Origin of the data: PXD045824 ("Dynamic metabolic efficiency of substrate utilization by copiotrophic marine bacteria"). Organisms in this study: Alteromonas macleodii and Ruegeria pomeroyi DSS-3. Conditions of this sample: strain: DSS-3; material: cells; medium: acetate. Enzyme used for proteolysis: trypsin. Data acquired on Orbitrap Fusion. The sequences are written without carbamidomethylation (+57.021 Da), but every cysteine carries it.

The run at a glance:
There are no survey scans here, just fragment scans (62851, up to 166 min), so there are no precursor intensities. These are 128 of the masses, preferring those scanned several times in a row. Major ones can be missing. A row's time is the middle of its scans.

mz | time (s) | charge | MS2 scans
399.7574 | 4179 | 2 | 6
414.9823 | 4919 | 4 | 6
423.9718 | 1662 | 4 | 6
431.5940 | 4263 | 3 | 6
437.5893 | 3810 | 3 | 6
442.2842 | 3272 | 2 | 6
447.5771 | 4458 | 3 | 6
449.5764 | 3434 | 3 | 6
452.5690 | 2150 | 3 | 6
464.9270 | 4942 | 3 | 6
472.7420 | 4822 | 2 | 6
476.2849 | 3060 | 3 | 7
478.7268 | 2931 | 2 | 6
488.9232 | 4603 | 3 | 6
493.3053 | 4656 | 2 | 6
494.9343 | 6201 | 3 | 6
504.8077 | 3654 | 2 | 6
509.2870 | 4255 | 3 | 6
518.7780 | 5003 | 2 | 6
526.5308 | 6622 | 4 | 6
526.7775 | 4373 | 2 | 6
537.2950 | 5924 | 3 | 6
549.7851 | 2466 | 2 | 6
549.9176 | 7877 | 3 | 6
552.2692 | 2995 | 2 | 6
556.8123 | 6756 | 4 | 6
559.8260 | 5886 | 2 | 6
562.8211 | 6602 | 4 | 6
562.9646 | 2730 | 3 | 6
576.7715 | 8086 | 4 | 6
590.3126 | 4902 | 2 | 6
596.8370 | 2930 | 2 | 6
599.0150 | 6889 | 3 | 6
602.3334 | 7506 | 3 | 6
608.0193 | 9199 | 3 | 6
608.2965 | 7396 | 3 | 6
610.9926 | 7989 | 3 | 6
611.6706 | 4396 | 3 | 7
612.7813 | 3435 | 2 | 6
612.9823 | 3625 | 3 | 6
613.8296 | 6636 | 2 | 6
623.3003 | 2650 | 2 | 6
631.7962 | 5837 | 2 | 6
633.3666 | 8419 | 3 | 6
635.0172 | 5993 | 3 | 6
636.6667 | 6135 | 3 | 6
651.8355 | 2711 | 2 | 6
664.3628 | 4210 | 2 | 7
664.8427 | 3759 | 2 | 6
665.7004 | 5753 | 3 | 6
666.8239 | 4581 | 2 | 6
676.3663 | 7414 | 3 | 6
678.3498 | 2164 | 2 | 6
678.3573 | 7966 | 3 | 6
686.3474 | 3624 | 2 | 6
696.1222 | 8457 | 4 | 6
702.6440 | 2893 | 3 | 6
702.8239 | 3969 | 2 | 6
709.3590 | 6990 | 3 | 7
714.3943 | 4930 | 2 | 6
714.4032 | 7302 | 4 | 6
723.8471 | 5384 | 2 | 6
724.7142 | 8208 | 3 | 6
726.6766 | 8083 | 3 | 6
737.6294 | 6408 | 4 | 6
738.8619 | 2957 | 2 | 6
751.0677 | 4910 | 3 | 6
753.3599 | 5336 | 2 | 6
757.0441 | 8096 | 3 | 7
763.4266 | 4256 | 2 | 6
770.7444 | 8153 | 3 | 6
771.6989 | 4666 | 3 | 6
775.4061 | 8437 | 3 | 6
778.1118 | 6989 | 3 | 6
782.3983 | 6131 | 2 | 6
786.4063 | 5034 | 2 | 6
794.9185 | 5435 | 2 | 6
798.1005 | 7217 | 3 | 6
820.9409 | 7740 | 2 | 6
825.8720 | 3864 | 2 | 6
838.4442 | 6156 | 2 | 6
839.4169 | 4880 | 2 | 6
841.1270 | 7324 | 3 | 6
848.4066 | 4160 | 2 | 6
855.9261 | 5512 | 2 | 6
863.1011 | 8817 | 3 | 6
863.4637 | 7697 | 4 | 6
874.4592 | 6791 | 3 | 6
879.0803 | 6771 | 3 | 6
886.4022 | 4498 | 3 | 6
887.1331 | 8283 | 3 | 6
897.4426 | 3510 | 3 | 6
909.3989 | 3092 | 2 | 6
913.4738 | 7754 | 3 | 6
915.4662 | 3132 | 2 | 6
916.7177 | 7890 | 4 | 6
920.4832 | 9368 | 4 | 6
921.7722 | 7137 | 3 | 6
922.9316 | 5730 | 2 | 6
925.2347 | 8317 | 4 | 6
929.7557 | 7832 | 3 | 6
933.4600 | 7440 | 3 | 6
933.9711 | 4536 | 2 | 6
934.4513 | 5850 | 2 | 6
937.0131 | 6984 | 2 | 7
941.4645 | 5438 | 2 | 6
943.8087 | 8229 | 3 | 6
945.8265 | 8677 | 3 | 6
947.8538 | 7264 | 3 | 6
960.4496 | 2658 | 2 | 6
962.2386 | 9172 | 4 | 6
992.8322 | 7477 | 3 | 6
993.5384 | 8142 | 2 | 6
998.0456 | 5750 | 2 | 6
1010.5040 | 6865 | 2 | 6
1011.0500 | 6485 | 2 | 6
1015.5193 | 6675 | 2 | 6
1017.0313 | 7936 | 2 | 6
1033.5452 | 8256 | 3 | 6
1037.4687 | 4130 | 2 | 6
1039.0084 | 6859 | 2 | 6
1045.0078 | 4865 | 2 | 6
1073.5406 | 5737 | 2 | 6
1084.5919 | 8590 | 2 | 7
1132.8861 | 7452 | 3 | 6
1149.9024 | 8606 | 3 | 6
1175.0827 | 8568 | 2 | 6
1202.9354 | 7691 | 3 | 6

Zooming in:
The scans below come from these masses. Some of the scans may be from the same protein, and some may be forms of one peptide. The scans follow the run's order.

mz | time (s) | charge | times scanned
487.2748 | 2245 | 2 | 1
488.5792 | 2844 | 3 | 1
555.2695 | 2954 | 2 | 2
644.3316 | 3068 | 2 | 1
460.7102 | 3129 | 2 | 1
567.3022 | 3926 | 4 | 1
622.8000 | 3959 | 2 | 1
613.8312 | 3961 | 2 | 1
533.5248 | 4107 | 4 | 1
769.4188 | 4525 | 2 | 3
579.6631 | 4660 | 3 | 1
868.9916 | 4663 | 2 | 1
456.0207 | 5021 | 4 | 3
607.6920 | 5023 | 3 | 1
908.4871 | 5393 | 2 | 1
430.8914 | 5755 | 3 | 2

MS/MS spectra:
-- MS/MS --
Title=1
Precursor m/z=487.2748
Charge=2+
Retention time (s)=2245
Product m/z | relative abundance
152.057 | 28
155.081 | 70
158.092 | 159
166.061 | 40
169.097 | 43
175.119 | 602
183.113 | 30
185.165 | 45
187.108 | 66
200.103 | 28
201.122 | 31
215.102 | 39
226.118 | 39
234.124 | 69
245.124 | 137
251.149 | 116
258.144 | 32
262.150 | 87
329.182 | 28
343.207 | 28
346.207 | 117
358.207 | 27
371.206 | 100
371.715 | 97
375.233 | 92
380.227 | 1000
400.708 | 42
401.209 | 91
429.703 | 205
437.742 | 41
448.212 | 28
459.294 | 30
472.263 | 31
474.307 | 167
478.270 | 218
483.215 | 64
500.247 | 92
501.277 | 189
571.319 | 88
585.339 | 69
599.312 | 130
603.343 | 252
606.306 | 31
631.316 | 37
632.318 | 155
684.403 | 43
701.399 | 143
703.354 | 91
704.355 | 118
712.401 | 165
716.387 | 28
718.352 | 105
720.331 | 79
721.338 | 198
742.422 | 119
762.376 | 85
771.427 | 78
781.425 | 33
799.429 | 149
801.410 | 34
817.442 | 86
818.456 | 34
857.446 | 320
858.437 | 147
Best match: VDREVLSR, secure
Source protein: DNA polymerase I (polA, Q5LLS7)
Peaks accounted for:
y1-NH3+: 158.09
y1+: 175.12
int(LS-H2O): 183.11
a2+: 187.11
int(LS): 201.12
b2+: 215.10
y2-NH3+: 245.12
y2+: 262.15
a3+: 343.21
y3-NH3+: 358.21
b3+: 371.21
y6-NH3++: 371.72
y3+: 375.23
y6++: 380.23
y7++: 437.74
y4+: 474.31
precursor-H2O++: 478.27
b4-NH3+: 483.22
b4+: 500.25
a5+: 571.32
y5-H2O+: 585.34
b5+: 599.31
y5+: 603.34
a6+: 684.40
b6+: 712.40
y6-NH3+: 742.42
b7-H2O+: 781.43
b7+: 799.43
y7-NH3+: 857.45

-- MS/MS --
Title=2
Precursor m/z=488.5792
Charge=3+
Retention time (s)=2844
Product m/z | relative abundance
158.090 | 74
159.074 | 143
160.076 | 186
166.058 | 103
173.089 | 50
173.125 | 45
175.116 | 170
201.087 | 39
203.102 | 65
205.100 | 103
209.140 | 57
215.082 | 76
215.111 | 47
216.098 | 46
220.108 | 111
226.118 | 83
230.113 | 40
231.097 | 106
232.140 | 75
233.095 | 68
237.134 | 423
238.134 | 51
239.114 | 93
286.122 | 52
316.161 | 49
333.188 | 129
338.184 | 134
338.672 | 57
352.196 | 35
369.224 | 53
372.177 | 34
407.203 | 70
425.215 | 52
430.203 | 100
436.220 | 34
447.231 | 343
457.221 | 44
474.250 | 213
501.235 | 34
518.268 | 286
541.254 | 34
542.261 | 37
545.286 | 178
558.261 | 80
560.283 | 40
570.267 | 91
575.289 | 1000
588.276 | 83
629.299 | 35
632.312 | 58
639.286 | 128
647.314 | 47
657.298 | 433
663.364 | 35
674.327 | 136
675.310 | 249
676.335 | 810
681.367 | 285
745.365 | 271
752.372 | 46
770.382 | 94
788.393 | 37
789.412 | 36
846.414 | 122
Best match: VHTSYSITGANTGR, secure
Source protein: DNA polymerase I (polA, Q5LLS7)
Peaks accounted for:
y1-NH3+: 158.09
y1+: 175.12
a2+: 209.14
y2-NH3+: 215.11
int(NT): 216.10
int(TGA): 230.11
y2+: 232.14
b2+: 237.13
int(HT): 239.11
y3-NH3+: 316.16
y3+: 333.19
b3+: 338.18
y7++: 338.67
b4-H2O+: 407.20
b4+: 425.22
y4-NH3+: 430.20
b8-H2O++: 436.22
y4+: 447.23
y5+: 518.27
y6-NH3+: 558.26
a5+: 560.28
b5-H2O+: 570.27
y6+: 575.29
b5+: 588.28
a6+: 647.31
b6-H2O+: 657.30
b6+: 675.31
y7+: 676.34
b7-H2O+: 770.38
b7+: 788.39

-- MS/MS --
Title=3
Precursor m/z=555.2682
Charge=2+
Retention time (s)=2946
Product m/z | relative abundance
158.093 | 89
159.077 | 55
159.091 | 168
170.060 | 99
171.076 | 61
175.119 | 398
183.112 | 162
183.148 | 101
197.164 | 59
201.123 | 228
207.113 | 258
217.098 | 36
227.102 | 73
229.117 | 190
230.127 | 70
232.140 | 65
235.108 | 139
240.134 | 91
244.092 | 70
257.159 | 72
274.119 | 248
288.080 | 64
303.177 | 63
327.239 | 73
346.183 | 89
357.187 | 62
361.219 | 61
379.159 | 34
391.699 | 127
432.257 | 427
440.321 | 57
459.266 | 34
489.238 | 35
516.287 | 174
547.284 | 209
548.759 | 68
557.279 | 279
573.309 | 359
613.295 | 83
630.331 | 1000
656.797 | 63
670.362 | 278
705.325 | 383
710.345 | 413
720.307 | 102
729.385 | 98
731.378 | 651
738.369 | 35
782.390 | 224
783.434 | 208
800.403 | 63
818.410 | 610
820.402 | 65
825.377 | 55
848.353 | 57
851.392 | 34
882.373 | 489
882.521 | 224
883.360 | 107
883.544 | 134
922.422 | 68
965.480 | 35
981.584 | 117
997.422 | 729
Best match: GSFSTGGGLNGR, secure
Source protein: AsmA-like C-terminal domain-containing protein (SPO2227, Q5LRA2)
Peaks accounted for:
y1-NH3+: 158.09
y1+: 175.12
y2+: 232.14
b3-H2O+: 274.12
y3+: 346.18
y8-H2O++: 357.19
b4+: 379.16
y4+: 459.27
y5+: 516.29
y6+: 573.31
y7+: 630.33
y8+: 731.38
y9-H2O+: 800.40
y9+: 818.41
y10+: 965.48

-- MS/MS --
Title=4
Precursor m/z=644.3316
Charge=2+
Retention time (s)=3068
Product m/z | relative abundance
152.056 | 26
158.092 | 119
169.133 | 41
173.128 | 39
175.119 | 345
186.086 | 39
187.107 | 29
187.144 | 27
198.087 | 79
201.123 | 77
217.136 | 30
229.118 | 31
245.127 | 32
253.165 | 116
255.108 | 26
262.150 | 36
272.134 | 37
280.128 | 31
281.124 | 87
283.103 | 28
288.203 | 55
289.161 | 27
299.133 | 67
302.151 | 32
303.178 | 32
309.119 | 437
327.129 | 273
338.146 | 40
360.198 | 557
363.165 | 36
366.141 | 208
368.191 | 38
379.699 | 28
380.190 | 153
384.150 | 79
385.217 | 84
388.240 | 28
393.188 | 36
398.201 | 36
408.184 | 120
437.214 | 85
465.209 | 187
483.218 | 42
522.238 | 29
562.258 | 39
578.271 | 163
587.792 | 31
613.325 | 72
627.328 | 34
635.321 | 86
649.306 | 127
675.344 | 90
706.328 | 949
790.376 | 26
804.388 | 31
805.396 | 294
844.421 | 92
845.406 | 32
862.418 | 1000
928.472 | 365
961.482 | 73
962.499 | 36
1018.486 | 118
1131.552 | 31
Best match: LRDVELSDAGGR, probable
Source protein: AsmA-like C-terminal domain-containing protein (SPO2227, Q5LRA2)
Peaks accounted for:
y1-NH3+: 158.09
y1+: 175.12
int(AGG): 186.09
b2-NH3+: 253.17
y3-NH3+: 272.13
y3+: 289.16
y4+: 360.20
b3-NH3+: 368.19
b3+: 385.22
y6+: 562.26
y11++: 587.79
b5+: 613.33
precursor-H2O++: 635.32
y7+: 675.34
y8+: 804.39
b8+: 928.47
y10+: 1018.49

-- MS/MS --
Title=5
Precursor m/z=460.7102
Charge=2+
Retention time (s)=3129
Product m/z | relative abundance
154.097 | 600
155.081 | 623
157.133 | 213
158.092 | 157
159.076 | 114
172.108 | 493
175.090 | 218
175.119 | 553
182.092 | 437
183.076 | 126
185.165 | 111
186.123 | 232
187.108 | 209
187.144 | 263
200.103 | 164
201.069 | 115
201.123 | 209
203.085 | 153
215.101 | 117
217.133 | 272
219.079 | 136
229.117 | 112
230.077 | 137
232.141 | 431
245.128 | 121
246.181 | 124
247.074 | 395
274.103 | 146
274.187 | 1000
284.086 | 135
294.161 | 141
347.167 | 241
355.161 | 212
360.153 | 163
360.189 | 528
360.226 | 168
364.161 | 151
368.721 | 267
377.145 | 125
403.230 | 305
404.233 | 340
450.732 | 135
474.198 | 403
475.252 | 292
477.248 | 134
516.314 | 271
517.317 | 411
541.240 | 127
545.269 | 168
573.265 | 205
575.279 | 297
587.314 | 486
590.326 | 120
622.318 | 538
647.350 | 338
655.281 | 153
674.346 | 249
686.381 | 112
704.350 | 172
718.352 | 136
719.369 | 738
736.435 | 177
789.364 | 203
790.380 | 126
Best match: MDVIDDGR, secure
Source protein: AsmA-like C-terminal domain-containing protein (SPO2227, Q5LRA2)
Peaks accounted for:
y1-NH3+: 158.09
y1+: 175.12
a2+: 219.08
y2+: 232.14
b2+: 247.07
y3+: 347.17
y5+: 575.28
y6+: 674.35
Likely co-fragmented peptide: QAPFDNVK [z=2] - b2+ 200.10, y2+ 246.18, y3+ 360.23, y4+ 475.25, y5+ 622.32, y6+ 719.37

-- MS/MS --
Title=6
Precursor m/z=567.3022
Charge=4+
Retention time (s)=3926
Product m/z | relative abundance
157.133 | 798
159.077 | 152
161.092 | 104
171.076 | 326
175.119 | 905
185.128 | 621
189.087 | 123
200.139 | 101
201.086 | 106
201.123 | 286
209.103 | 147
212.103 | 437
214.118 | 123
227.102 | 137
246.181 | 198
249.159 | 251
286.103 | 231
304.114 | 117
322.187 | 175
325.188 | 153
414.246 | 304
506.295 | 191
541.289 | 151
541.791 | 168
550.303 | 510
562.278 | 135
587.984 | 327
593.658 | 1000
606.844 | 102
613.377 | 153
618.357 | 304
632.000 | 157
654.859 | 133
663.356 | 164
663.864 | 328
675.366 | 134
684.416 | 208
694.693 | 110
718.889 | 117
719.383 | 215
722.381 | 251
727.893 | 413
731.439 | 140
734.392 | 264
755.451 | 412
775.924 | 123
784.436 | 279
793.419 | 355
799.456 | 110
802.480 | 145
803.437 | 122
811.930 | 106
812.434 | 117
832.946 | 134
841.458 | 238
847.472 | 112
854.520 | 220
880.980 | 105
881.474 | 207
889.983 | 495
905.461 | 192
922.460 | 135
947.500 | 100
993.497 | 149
Best match: LASTDPNLQNIPVRTEEGRR, secure
Source protein: DNA polymerase I (polA, Q5LLS7)
Peaks accounted for:
a2+: 157.13
int(AS): 159.08
int(ST-CO): 161.09
int(ST-H2O): 171.08
y1+: 175.12
b2+: 185.13
int(ST): 189.09
int(PN): 212.10
int(STD-H2O): 286.10
int(STD): 304.11
int(PNL): 325.19
y9-NH3++: 541.79
y9++: 550.30
y15+++: 593.66
y10++: 606.84
y16+++: 632.00
y11-H2O++: 654.86
y11++: 663.86
y18+++: 694.69
y12-H2O++: 718.89
y12-NH3++: 719.38
y12++: 727.89
y13-NH3++: 775.92
y13++: 784.44
y14-NH3++: 832.95
y14++: 841.46
y15-H2O++: 880.98
y15-NH3++: 881.47
y15++: 889.98
b9-H2O+: 922.46
y16++: 947.50

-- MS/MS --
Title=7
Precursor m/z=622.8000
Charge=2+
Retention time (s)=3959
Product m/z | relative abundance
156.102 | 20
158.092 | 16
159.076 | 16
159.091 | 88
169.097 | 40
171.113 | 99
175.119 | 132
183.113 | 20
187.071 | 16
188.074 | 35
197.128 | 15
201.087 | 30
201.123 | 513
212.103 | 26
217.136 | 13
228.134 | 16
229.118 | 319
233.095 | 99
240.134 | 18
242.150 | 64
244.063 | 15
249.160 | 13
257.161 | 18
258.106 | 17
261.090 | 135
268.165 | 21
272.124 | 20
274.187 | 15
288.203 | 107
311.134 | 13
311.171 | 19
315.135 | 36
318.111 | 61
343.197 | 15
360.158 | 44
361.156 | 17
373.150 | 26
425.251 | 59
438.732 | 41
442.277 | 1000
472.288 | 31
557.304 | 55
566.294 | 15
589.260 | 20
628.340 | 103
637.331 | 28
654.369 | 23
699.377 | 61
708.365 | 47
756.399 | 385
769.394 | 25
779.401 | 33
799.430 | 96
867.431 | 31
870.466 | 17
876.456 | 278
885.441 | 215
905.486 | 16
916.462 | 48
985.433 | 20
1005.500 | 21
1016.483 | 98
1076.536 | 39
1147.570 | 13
Best match: DIMEGAADPAVR, secure
Source protein: DNA polymerase I (polA, Q5LLS7)
Peaks accounted for:
y1-NH3+: 158.09
int(PA): 169.10
int(AV): 171.11
y1+: 175.12
a2+: 201.12
b2+: 229.12
int(ME-CO): 233.10
y2-NH3+: 257.16
int(EGA): 258.11
int(ME): 261.09
int(PAV): 268.17
y2+: 274.19
int(MEG): 318.11
b3+: 360.16
y4-NH3+: 425.25
y4+: 442.28
y5+: 557.30
y6+: 628.34
y7+: 699.38
y8+: 756.40
y9-H2O+: 867.43
y9+: 885.44
y10+: 1016.48
Likely co-fragmented peptide: ADWAPTEPVTR [z=2] - b2+ 187.07, b3+ 373.15, y4+ 472.29, y7+ 799.43, y8+ 870.47

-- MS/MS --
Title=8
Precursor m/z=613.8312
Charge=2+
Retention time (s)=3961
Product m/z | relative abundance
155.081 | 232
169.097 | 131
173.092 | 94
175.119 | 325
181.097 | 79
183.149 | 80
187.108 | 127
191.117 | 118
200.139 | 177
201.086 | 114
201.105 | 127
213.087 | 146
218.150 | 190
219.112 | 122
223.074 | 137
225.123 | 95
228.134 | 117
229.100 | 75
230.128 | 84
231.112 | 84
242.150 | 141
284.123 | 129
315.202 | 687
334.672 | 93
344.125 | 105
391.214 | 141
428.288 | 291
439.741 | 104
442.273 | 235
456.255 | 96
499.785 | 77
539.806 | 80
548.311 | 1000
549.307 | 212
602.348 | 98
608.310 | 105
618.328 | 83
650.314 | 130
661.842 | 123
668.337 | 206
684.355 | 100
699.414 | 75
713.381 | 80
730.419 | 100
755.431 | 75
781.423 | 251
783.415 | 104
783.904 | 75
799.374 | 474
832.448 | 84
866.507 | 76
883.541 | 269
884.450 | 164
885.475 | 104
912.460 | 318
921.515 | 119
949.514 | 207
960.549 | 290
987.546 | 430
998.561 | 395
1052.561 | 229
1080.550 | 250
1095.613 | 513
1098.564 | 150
Best match: MPDAIRDLPAK, secure
Source protein: DNA polymerase I (polA, Q5LLS7)
Peaks accounted for:
int(PA): 169.10
y2-H2O+: 200.14
a2+: 201.11
int(PD): 213.09
y2+: 218.15
b2+: 229.10
int(PDA): 284.12
y3+: 315.20
b3+: 344.13
y4+: 428.29
y8++: 442.27
int(DAIR): 456.26
y9++: 499.79
y10++: 548.31
int(PDAIRD): 668.34
b6+: 684.36
y6+: 699.41
b7+: 799.37
y8-NH3+: 866.51
y8+: 883.54
b8+: 912.46
y9+: 998.56
a10+: 1052.56
b10+: 1080.55
y10+: 1095.61

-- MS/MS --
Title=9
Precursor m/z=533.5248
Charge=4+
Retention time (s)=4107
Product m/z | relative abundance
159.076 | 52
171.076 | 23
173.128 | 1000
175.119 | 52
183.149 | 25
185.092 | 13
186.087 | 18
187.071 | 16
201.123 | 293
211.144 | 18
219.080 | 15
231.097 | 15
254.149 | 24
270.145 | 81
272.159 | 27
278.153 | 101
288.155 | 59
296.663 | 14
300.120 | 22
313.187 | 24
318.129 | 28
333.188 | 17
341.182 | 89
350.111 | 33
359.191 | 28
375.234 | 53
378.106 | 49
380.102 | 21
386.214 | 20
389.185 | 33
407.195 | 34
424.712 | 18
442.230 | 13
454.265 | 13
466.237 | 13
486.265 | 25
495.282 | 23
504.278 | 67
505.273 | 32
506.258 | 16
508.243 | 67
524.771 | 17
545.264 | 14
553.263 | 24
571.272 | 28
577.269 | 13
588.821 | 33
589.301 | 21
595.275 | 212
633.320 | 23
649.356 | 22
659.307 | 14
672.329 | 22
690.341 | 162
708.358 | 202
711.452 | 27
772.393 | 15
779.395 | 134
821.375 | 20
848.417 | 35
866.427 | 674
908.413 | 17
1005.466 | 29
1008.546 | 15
Best match: LKSTYTDALQTHINPDTGR, probable
Source protein: DNA polymerase I (polA, Q5LLS7)
Peaks accounted for:
y1+: 175.12
y3+: 333.19
y5+: 545.26
y6+: 659.31
y7+: 772.39

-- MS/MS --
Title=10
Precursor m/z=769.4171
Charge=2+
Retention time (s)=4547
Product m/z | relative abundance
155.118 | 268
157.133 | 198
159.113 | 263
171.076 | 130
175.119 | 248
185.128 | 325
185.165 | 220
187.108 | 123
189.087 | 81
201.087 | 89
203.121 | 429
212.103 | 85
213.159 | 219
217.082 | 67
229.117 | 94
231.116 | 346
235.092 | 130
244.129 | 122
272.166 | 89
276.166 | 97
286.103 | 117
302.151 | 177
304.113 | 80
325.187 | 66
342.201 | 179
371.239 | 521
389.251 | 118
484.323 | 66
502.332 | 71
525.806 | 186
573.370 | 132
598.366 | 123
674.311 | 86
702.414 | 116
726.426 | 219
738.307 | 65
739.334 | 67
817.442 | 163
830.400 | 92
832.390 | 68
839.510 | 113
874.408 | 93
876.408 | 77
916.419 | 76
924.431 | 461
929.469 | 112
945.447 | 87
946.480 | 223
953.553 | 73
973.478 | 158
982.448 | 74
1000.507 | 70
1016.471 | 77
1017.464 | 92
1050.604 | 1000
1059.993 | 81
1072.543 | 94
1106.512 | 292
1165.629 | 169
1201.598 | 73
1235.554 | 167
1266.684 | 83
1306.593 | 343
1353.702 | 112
Relative to scan 6, the neutral mass is about 728.36 Da lighter. Shared peaks include scan 6's b2+ and y1+. Shifted by that mass, divided by the ion's charge: that scan's y15++ to 525.81 (y9++ here).
Best match: LASTDPNLQNIPVR, secure
Source protein: DNA polymerase I (polA, Q5LLS7)
Peaks accounted for:
a2+: 157.13
y1+: 175.12
b2+: 185.13
int(STD-H2O): 286.10
int(STD): 304.11
int(PNL): 325.19
y3+: 371.24
y4+: 484.32
y9++: 525.81
y5+: 598.37
y6+: 726.43
y7+: 839.51
y8+: 953.55
y9+: 1050.60
y10+: 1165.63
y11+: 1266.68
y12+: 1353.70
Likely co-fragmented peptide: VMAECEDEALLTR [z=2] - b2+ 231.12, y2+ 276.17, b3+ 302.15, y3+ 389.25, y4+ 502.33, y5+ 573.37, y6+ 702.41, y7+ 817.44, y8+ 946.48, y9+ 1106.51, y10+ 1235.55, y11+ 1306.59

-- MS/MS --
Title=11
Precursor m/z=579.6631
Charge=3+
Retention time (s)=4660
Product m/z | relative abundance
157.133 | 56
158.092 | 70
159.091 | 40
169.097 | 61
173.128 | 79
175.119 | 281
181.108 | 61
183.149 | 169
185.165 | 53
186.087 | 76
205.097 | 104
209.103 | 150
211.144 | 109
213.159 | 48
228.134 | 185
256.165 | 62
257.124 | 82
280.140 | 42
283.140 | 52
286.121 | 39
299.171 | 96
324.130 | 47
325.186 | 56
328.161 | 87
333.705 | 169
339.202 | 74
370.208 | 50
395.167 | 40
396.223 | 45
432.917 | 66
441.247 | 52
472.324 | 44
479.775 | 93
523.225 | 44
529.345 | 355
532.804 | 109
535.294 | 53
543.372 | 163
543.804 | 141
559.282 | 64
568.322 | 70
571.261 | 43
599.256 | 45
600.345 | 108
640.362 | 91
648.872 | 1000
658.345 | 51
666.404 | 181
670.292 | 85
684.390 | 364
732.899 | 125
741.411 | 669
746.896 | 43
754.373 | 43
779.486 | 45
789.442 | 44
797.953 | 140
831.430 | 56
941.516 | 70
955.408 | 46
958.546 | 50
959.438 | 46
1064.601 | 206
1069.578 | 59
Best match: AAINAPIQGTAADVIRR, secure
Source protein: DNA polymerase I (polA, Q5LLS7)
Peaks accounted for:
y1-NH3+: 158.09
int(AP): 169.10
y1+: 175.12
int(PI-CO): 183.15
int(VI-CO): 185.17
int(NA): 186.09
int(PI): 211.14
int(VI): 213.16
int(IN): 228.13
b3+: 256.17
int(NAP): 283.14
int(AIN): 299.17
int(PIQ): 339.20
b4+: 370.21
int(INAP): 396.22
b5+: 441.25
y9++: 479.78
y10-NH3++: 535.29
y4+: 543.37
y10++: 543.80
y11++: 600.35
y12-NH3++: 640.36
y12++: 648.87
y13++: 684.39
y14-NH3++: 732.90
y14++: 741.41
y15-NH3++: 789.44
y15++: 797.95
y9-NH3+: 941.52
y9+: 958.55
y10-NH3+: 1069.58
Likely co-fragmented peptide: FGADAHAPGMLHGAILR [z=3] - b2+ 205.10, y4+ 472.32, y5+ 529.35, b6+ 599.26, y6+ 666.40, b7+ 670.29, y7+ 779.49, b10+ 955.41, y10+ 1064.60

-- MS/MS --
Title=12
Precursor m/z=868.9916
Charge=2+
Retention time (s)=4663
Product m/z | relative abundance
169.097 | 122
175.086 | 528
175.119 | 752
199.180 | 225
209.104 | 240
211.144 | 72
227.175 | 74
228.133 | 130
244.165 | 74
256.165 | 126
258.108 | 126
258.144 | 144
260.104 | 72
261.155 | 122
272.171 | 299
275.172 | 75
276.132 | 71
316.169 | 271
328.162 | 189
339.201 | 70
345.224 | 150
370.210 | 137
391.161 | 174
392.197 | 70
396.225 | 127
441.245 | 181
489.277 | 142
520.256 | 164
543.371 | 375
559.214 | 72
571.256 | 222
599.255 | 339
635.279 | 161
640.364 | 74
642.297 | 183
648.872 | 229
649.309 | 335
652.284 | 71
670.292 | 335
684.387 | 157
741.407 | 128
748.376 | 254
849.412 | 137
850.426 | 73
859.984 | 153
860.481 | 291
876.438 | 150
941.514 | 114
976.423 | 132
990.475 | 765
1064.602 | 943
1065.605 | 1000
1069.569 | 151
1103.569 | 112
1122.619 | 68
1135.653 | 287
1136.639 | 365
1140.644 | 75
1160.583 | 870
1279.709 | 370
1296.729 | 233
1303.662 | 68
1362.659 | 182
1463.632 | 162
Same neutral mass as scan 11, at another charge and at about the same time. The peaks in common include scan 11's b3+, b4+, b5+, y1+, y4+, y12++, y13++ and y14++.
Best match: AAINAPIQGTAADVIRR, probable
Source protein: DNA polymerase I (polA, Q5LLS7)
Peaks accounted for:
y1+: 175.12
b3+: 256.17
int(AAD): 258.11
int(PIQ): 339.20
b4+: 370.21
int(INAP): 396.23
b5+: 441.25
y4+: 543.37
y12-NH3++: 640.36
y12++: 648.87
y13++: 684.39
y14++: 741.41
precursor-H2O++: 859.98
precursor-NH3++: 860.48
y9-NH3+: 941.51
y10-NH3+: 1069.57
y12-NH3+: 1279.71
y12+: 1296.73
Likely co-fragmented peptide: LLGEAM(+15.99)QETIDGAMNK [z=2] - b2+ 227.18, y2+ 261.16, y3+ 392.20, y5+ 520.26, y6+ 635.28, y8+ 849.41

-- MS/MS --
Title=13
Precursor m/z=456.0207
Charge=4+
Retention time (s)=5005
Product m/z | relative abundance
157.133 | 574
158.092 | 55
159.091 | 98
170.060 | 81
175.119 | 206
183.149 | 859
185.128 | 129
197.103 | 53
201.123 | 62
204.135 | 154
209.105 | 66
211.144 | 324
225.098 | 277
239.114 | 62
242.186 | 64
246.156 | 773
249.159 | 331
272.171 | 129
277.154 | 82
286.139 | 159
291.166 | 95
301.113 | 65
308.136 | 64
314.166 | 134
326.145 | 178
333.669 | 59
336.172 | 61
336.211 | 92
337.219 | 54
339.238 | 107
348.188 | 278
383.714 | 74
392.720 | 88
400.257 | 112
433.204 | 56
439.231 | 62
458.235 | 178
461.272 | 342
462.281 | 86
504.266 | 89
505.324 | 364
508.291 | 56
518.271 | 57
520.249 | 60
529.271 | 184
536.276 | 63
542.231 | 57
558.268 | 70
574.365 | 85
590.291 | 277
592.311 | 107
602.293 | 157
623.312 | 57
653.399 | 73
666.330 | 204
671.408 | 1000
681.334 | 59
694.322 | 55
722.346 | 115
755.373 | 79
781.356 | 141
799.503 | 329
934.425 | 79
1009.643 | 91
Best match: YLSHTPIPIKPLLGSGK, secure
Source protein: DNA polymerase I (polA, Q5LLS7)
Peaks accounted for:
y2+: 204.14
a2+: 249.16
b2+: 277.15
y3+: 291.17
int(SHT-H2O): 308.14
int(SHT): 326.15
y7++: 336.21
y10+++: 337.22
int(PIK): 339.24
y4+: 348.19
y8++: 400.26
int(LSHT): 439.23
y5+: 461.27
y10++: 505.32
b5+: 602.29
y7-H2O+: 653.40
y7+: 671.41
b6-H2O+: 681.33
y8+: 799.50
y10+: 1009.64
Likely co-fragmented peptide: ALGDLLDHAPDAR [z=3] - y1+ 175.12, b2+ 185.13, y2+ 246.16, y4+ 458.24, y5+ 529.27, y6+ 666.33, y7+ 781.36

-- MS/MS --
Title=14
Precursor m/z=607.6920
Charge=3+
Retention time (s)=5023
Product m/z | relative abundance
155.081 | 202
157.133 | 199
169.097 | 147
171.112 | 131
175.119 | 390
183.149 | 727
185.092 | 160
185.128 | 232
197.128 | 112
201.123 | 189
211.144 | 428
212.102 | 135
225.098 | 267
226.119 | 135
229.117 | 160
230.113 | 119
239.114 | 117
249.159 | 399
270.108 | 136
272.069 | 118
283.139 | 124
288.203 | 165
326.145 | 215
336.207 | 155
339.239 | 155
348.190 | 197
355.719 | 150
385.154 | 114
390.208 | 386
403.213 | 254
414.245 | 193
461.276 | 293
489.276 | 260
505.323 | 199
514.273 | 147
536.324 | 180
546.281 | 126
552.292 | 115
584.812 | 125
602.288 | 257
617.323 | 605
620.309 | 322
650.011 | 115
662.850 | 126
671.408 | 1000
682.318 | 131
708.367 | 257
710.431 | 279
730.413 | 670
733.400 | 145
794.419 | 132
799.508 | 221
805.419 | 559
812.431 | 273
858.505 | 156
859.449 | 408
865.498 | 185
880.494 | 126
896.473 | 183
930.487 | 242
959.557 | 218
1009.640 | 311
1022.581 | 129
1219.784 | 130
Same neutral mass as scan 13, in a different charge state and at about the same time. The peaks in common include that scan's b5+, y4+, y5+, y7+, y7++, y8+, y10+ and y10++.
Best match: YLSHTPIPIKPLLGSGK, probable
Source protein: DNA polymerase I (polA, Q5LLS7)
Peaks accounted for:
a2+: 249.16
int(SHT): 326.15
y7++: 336.21
int(PIK): 339.24
y4+: 348.19
y5+: 461.28
y10++: 505.32
b5+: 602.29
y7+: 671.41
b7-H2O+: 794.42
y8+: 799.51
b7+: 812.43
y10+: 1009.64
b9+: 1022.58
y12+: 1219.78

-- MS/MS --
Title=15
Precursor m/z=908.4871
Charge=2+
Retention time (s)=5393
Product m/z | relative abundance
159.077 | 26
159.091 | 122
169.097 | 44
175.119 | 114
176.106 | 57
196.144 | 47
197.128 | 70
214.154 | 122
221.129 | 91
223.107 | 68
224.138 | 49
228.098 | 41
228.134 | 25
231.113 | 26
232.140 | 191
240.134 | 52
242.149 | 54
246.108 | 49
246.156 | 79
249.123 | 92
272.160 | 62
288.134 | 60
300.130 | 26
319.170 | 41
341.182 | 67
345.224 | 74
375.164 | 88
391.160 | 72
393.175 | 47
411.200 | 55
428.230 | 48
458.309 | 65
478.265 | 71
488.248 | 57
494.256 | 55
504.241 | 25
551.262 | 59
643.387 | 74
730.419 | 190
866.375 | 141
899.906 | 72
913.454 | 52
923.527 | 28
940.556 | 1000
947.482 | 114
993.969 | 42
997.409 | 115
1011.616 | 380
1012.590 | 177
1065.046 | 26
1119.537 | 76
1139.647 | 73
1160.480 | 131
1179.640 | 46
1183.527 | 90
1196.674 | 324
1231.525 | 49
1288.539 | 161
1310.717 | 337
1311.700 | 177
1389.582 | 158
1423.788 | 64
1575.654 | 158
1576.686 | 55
Best match: FTGSLNGQAPISGQLIGR, secure
Source protein: AsmA-like C-terminal domain-containing protein (SPO2227, Q5LRA2)
Peaks accounted for:
int(TG): 159.08
int(AP): 169.10
y1+: 175.12
int(QL-CO): 214.15
a2+: 221.13
int(TGS-H2O): 228.10
int(LN): 228.13
b2-H2O+: 231.11
y2+: 232.14
int(QL): 242.15
int(TGS): 246.11
b2+: 249.12
b3-H2O+: 288.13
int(NGQ): 300.13
y3+: 345.22
b4-H2O+: 375.16
b4+: 393.18
y4+: 458.31
b5-H2O+: 488.25
y6+: 643.39
y7+: 730.42
y9-NH3+: 923.53
y9+: 940.56
y11+: 1139.65
y12-NH3+: 1179.64
y12+: 1196.67
y13+: 1310.72
y14+: 1423.79

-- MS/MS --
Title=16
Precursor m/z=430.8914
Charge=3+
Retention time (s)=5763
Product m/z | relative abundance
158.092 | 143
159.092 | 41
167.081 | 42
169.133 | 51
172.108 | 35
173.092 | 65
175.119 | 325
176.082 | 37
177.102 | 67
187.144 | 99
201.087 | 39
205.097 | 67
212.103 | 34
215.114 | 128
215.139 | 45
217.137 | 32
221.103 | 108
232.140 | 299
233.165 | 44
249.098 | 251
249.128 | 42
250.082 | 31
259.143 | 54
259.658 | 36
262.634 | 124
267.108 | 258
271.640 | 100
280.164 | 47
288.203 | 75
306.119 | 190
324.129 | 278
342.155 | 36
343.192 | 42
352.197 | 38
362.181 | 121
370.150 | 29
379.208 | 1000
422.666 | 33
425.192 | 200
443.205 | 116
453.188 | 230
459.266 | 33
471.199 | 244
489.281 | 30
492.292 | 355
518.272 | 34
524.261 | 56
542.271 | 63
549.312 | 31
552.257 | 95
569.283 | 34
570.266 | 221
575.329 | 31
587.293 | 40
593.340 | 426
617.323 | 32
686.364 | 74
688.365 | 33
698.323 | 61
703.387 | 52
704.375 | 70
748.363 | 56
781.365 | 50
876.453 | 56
Best match: EHGFVQTLFGR, secure
Source protein: DNA polymerase I (polA, Q5LLS7)
Peaks accounted for:
y1-NH3+: 158.09
y1+: 175.12
int(GF-CO): 177.10
int(TL-CO): 187.14
int(GF): 205.10
y2-NH3+: 215.11
int(TL): 215.14
y2+: 232.14
b2-H2O+: 249.10
b2+: 267.11
b3-H2O+: 306.12
b3+: 324.13
int(HGF): 342.16
y6-H2O++: 352.20
y3-NH3+: 362.18
y3+: 379.21
a4+: 443.21
b4-H2O+: 453.19
b4+: 471.20
y4+: 492.29
a5+: 542.27
b5-H2O+: 552.26
b5+: 570.27
y5-H2O+: 575.33
y5+: 593.34
b6+: 698.32
y6-H2O+: 703.39
y6-NH3+: 704.38
b7-H2O+: 781.37

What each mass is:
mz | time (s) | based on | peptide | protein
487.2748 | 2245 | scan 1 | VDREVLSR | polA
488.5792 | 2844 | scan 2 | VHTSYSITGANTGR | polA
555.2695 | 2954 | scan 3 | GSFSTGGGLNGR | AsmA-like C-terminal domain-containing protein (Q5LRA2)
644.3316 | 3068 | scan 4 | LRDVELSDAGGR | AsmA-like C-terminal domain-containing protein (Q5LRA2)
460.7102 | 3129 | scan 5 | MDVIDDGR | AsmA-like C-terminal domain-containing protein (Q5LRA2)
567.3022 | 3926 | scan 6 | LASTDPNLQNIPVRTEEGRR | polA
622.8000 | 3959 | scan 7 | DIMEGAADPAVR | polA
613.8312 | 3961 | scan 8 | MPDAIRDLPAK | polA
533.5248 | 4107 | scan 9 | LKSTYTDALQTHINPDTGR | polA
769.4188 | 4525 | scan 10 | LASTDPNLQNIPVR | polA
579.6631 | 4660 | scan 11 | AAINAPIQGTAADVIRR | polA
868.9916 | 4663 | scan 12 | AAINAPIQGTAADVIRR | polA
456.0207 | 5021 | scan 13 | YLSHTPIPIKPLLGSGK | polA
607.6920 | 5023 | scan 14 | YLSHTPIPIKPLLGSGK | polA
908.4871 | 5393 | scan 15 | FTGSLNGQAPISGQLIGR | AsmA-like C-terminal domain-containing protein (Q5LRA2)
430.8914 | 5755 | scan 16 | EHGFVQTLFGR | polA

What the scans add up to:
- Scans 1, 2, 6, 7, 8, 9, 10, 11, 12, 13, 14 and 16: 10 peptides of DNA polymerase I (polA, Q5LLS7). These scans cover residues 470-486, 551-558, 640-692, 815-825, 845-861, 866-876 and 903-914 of its 933 residues.
- Scans 3, 4, 5 and 15: 4 peptides of AsmA-like C-terminal domain-containing protein (SPO2227, Q5LRA2). These scans cover residues 93-104, 416-423 and 879-908 of its 1140 residues.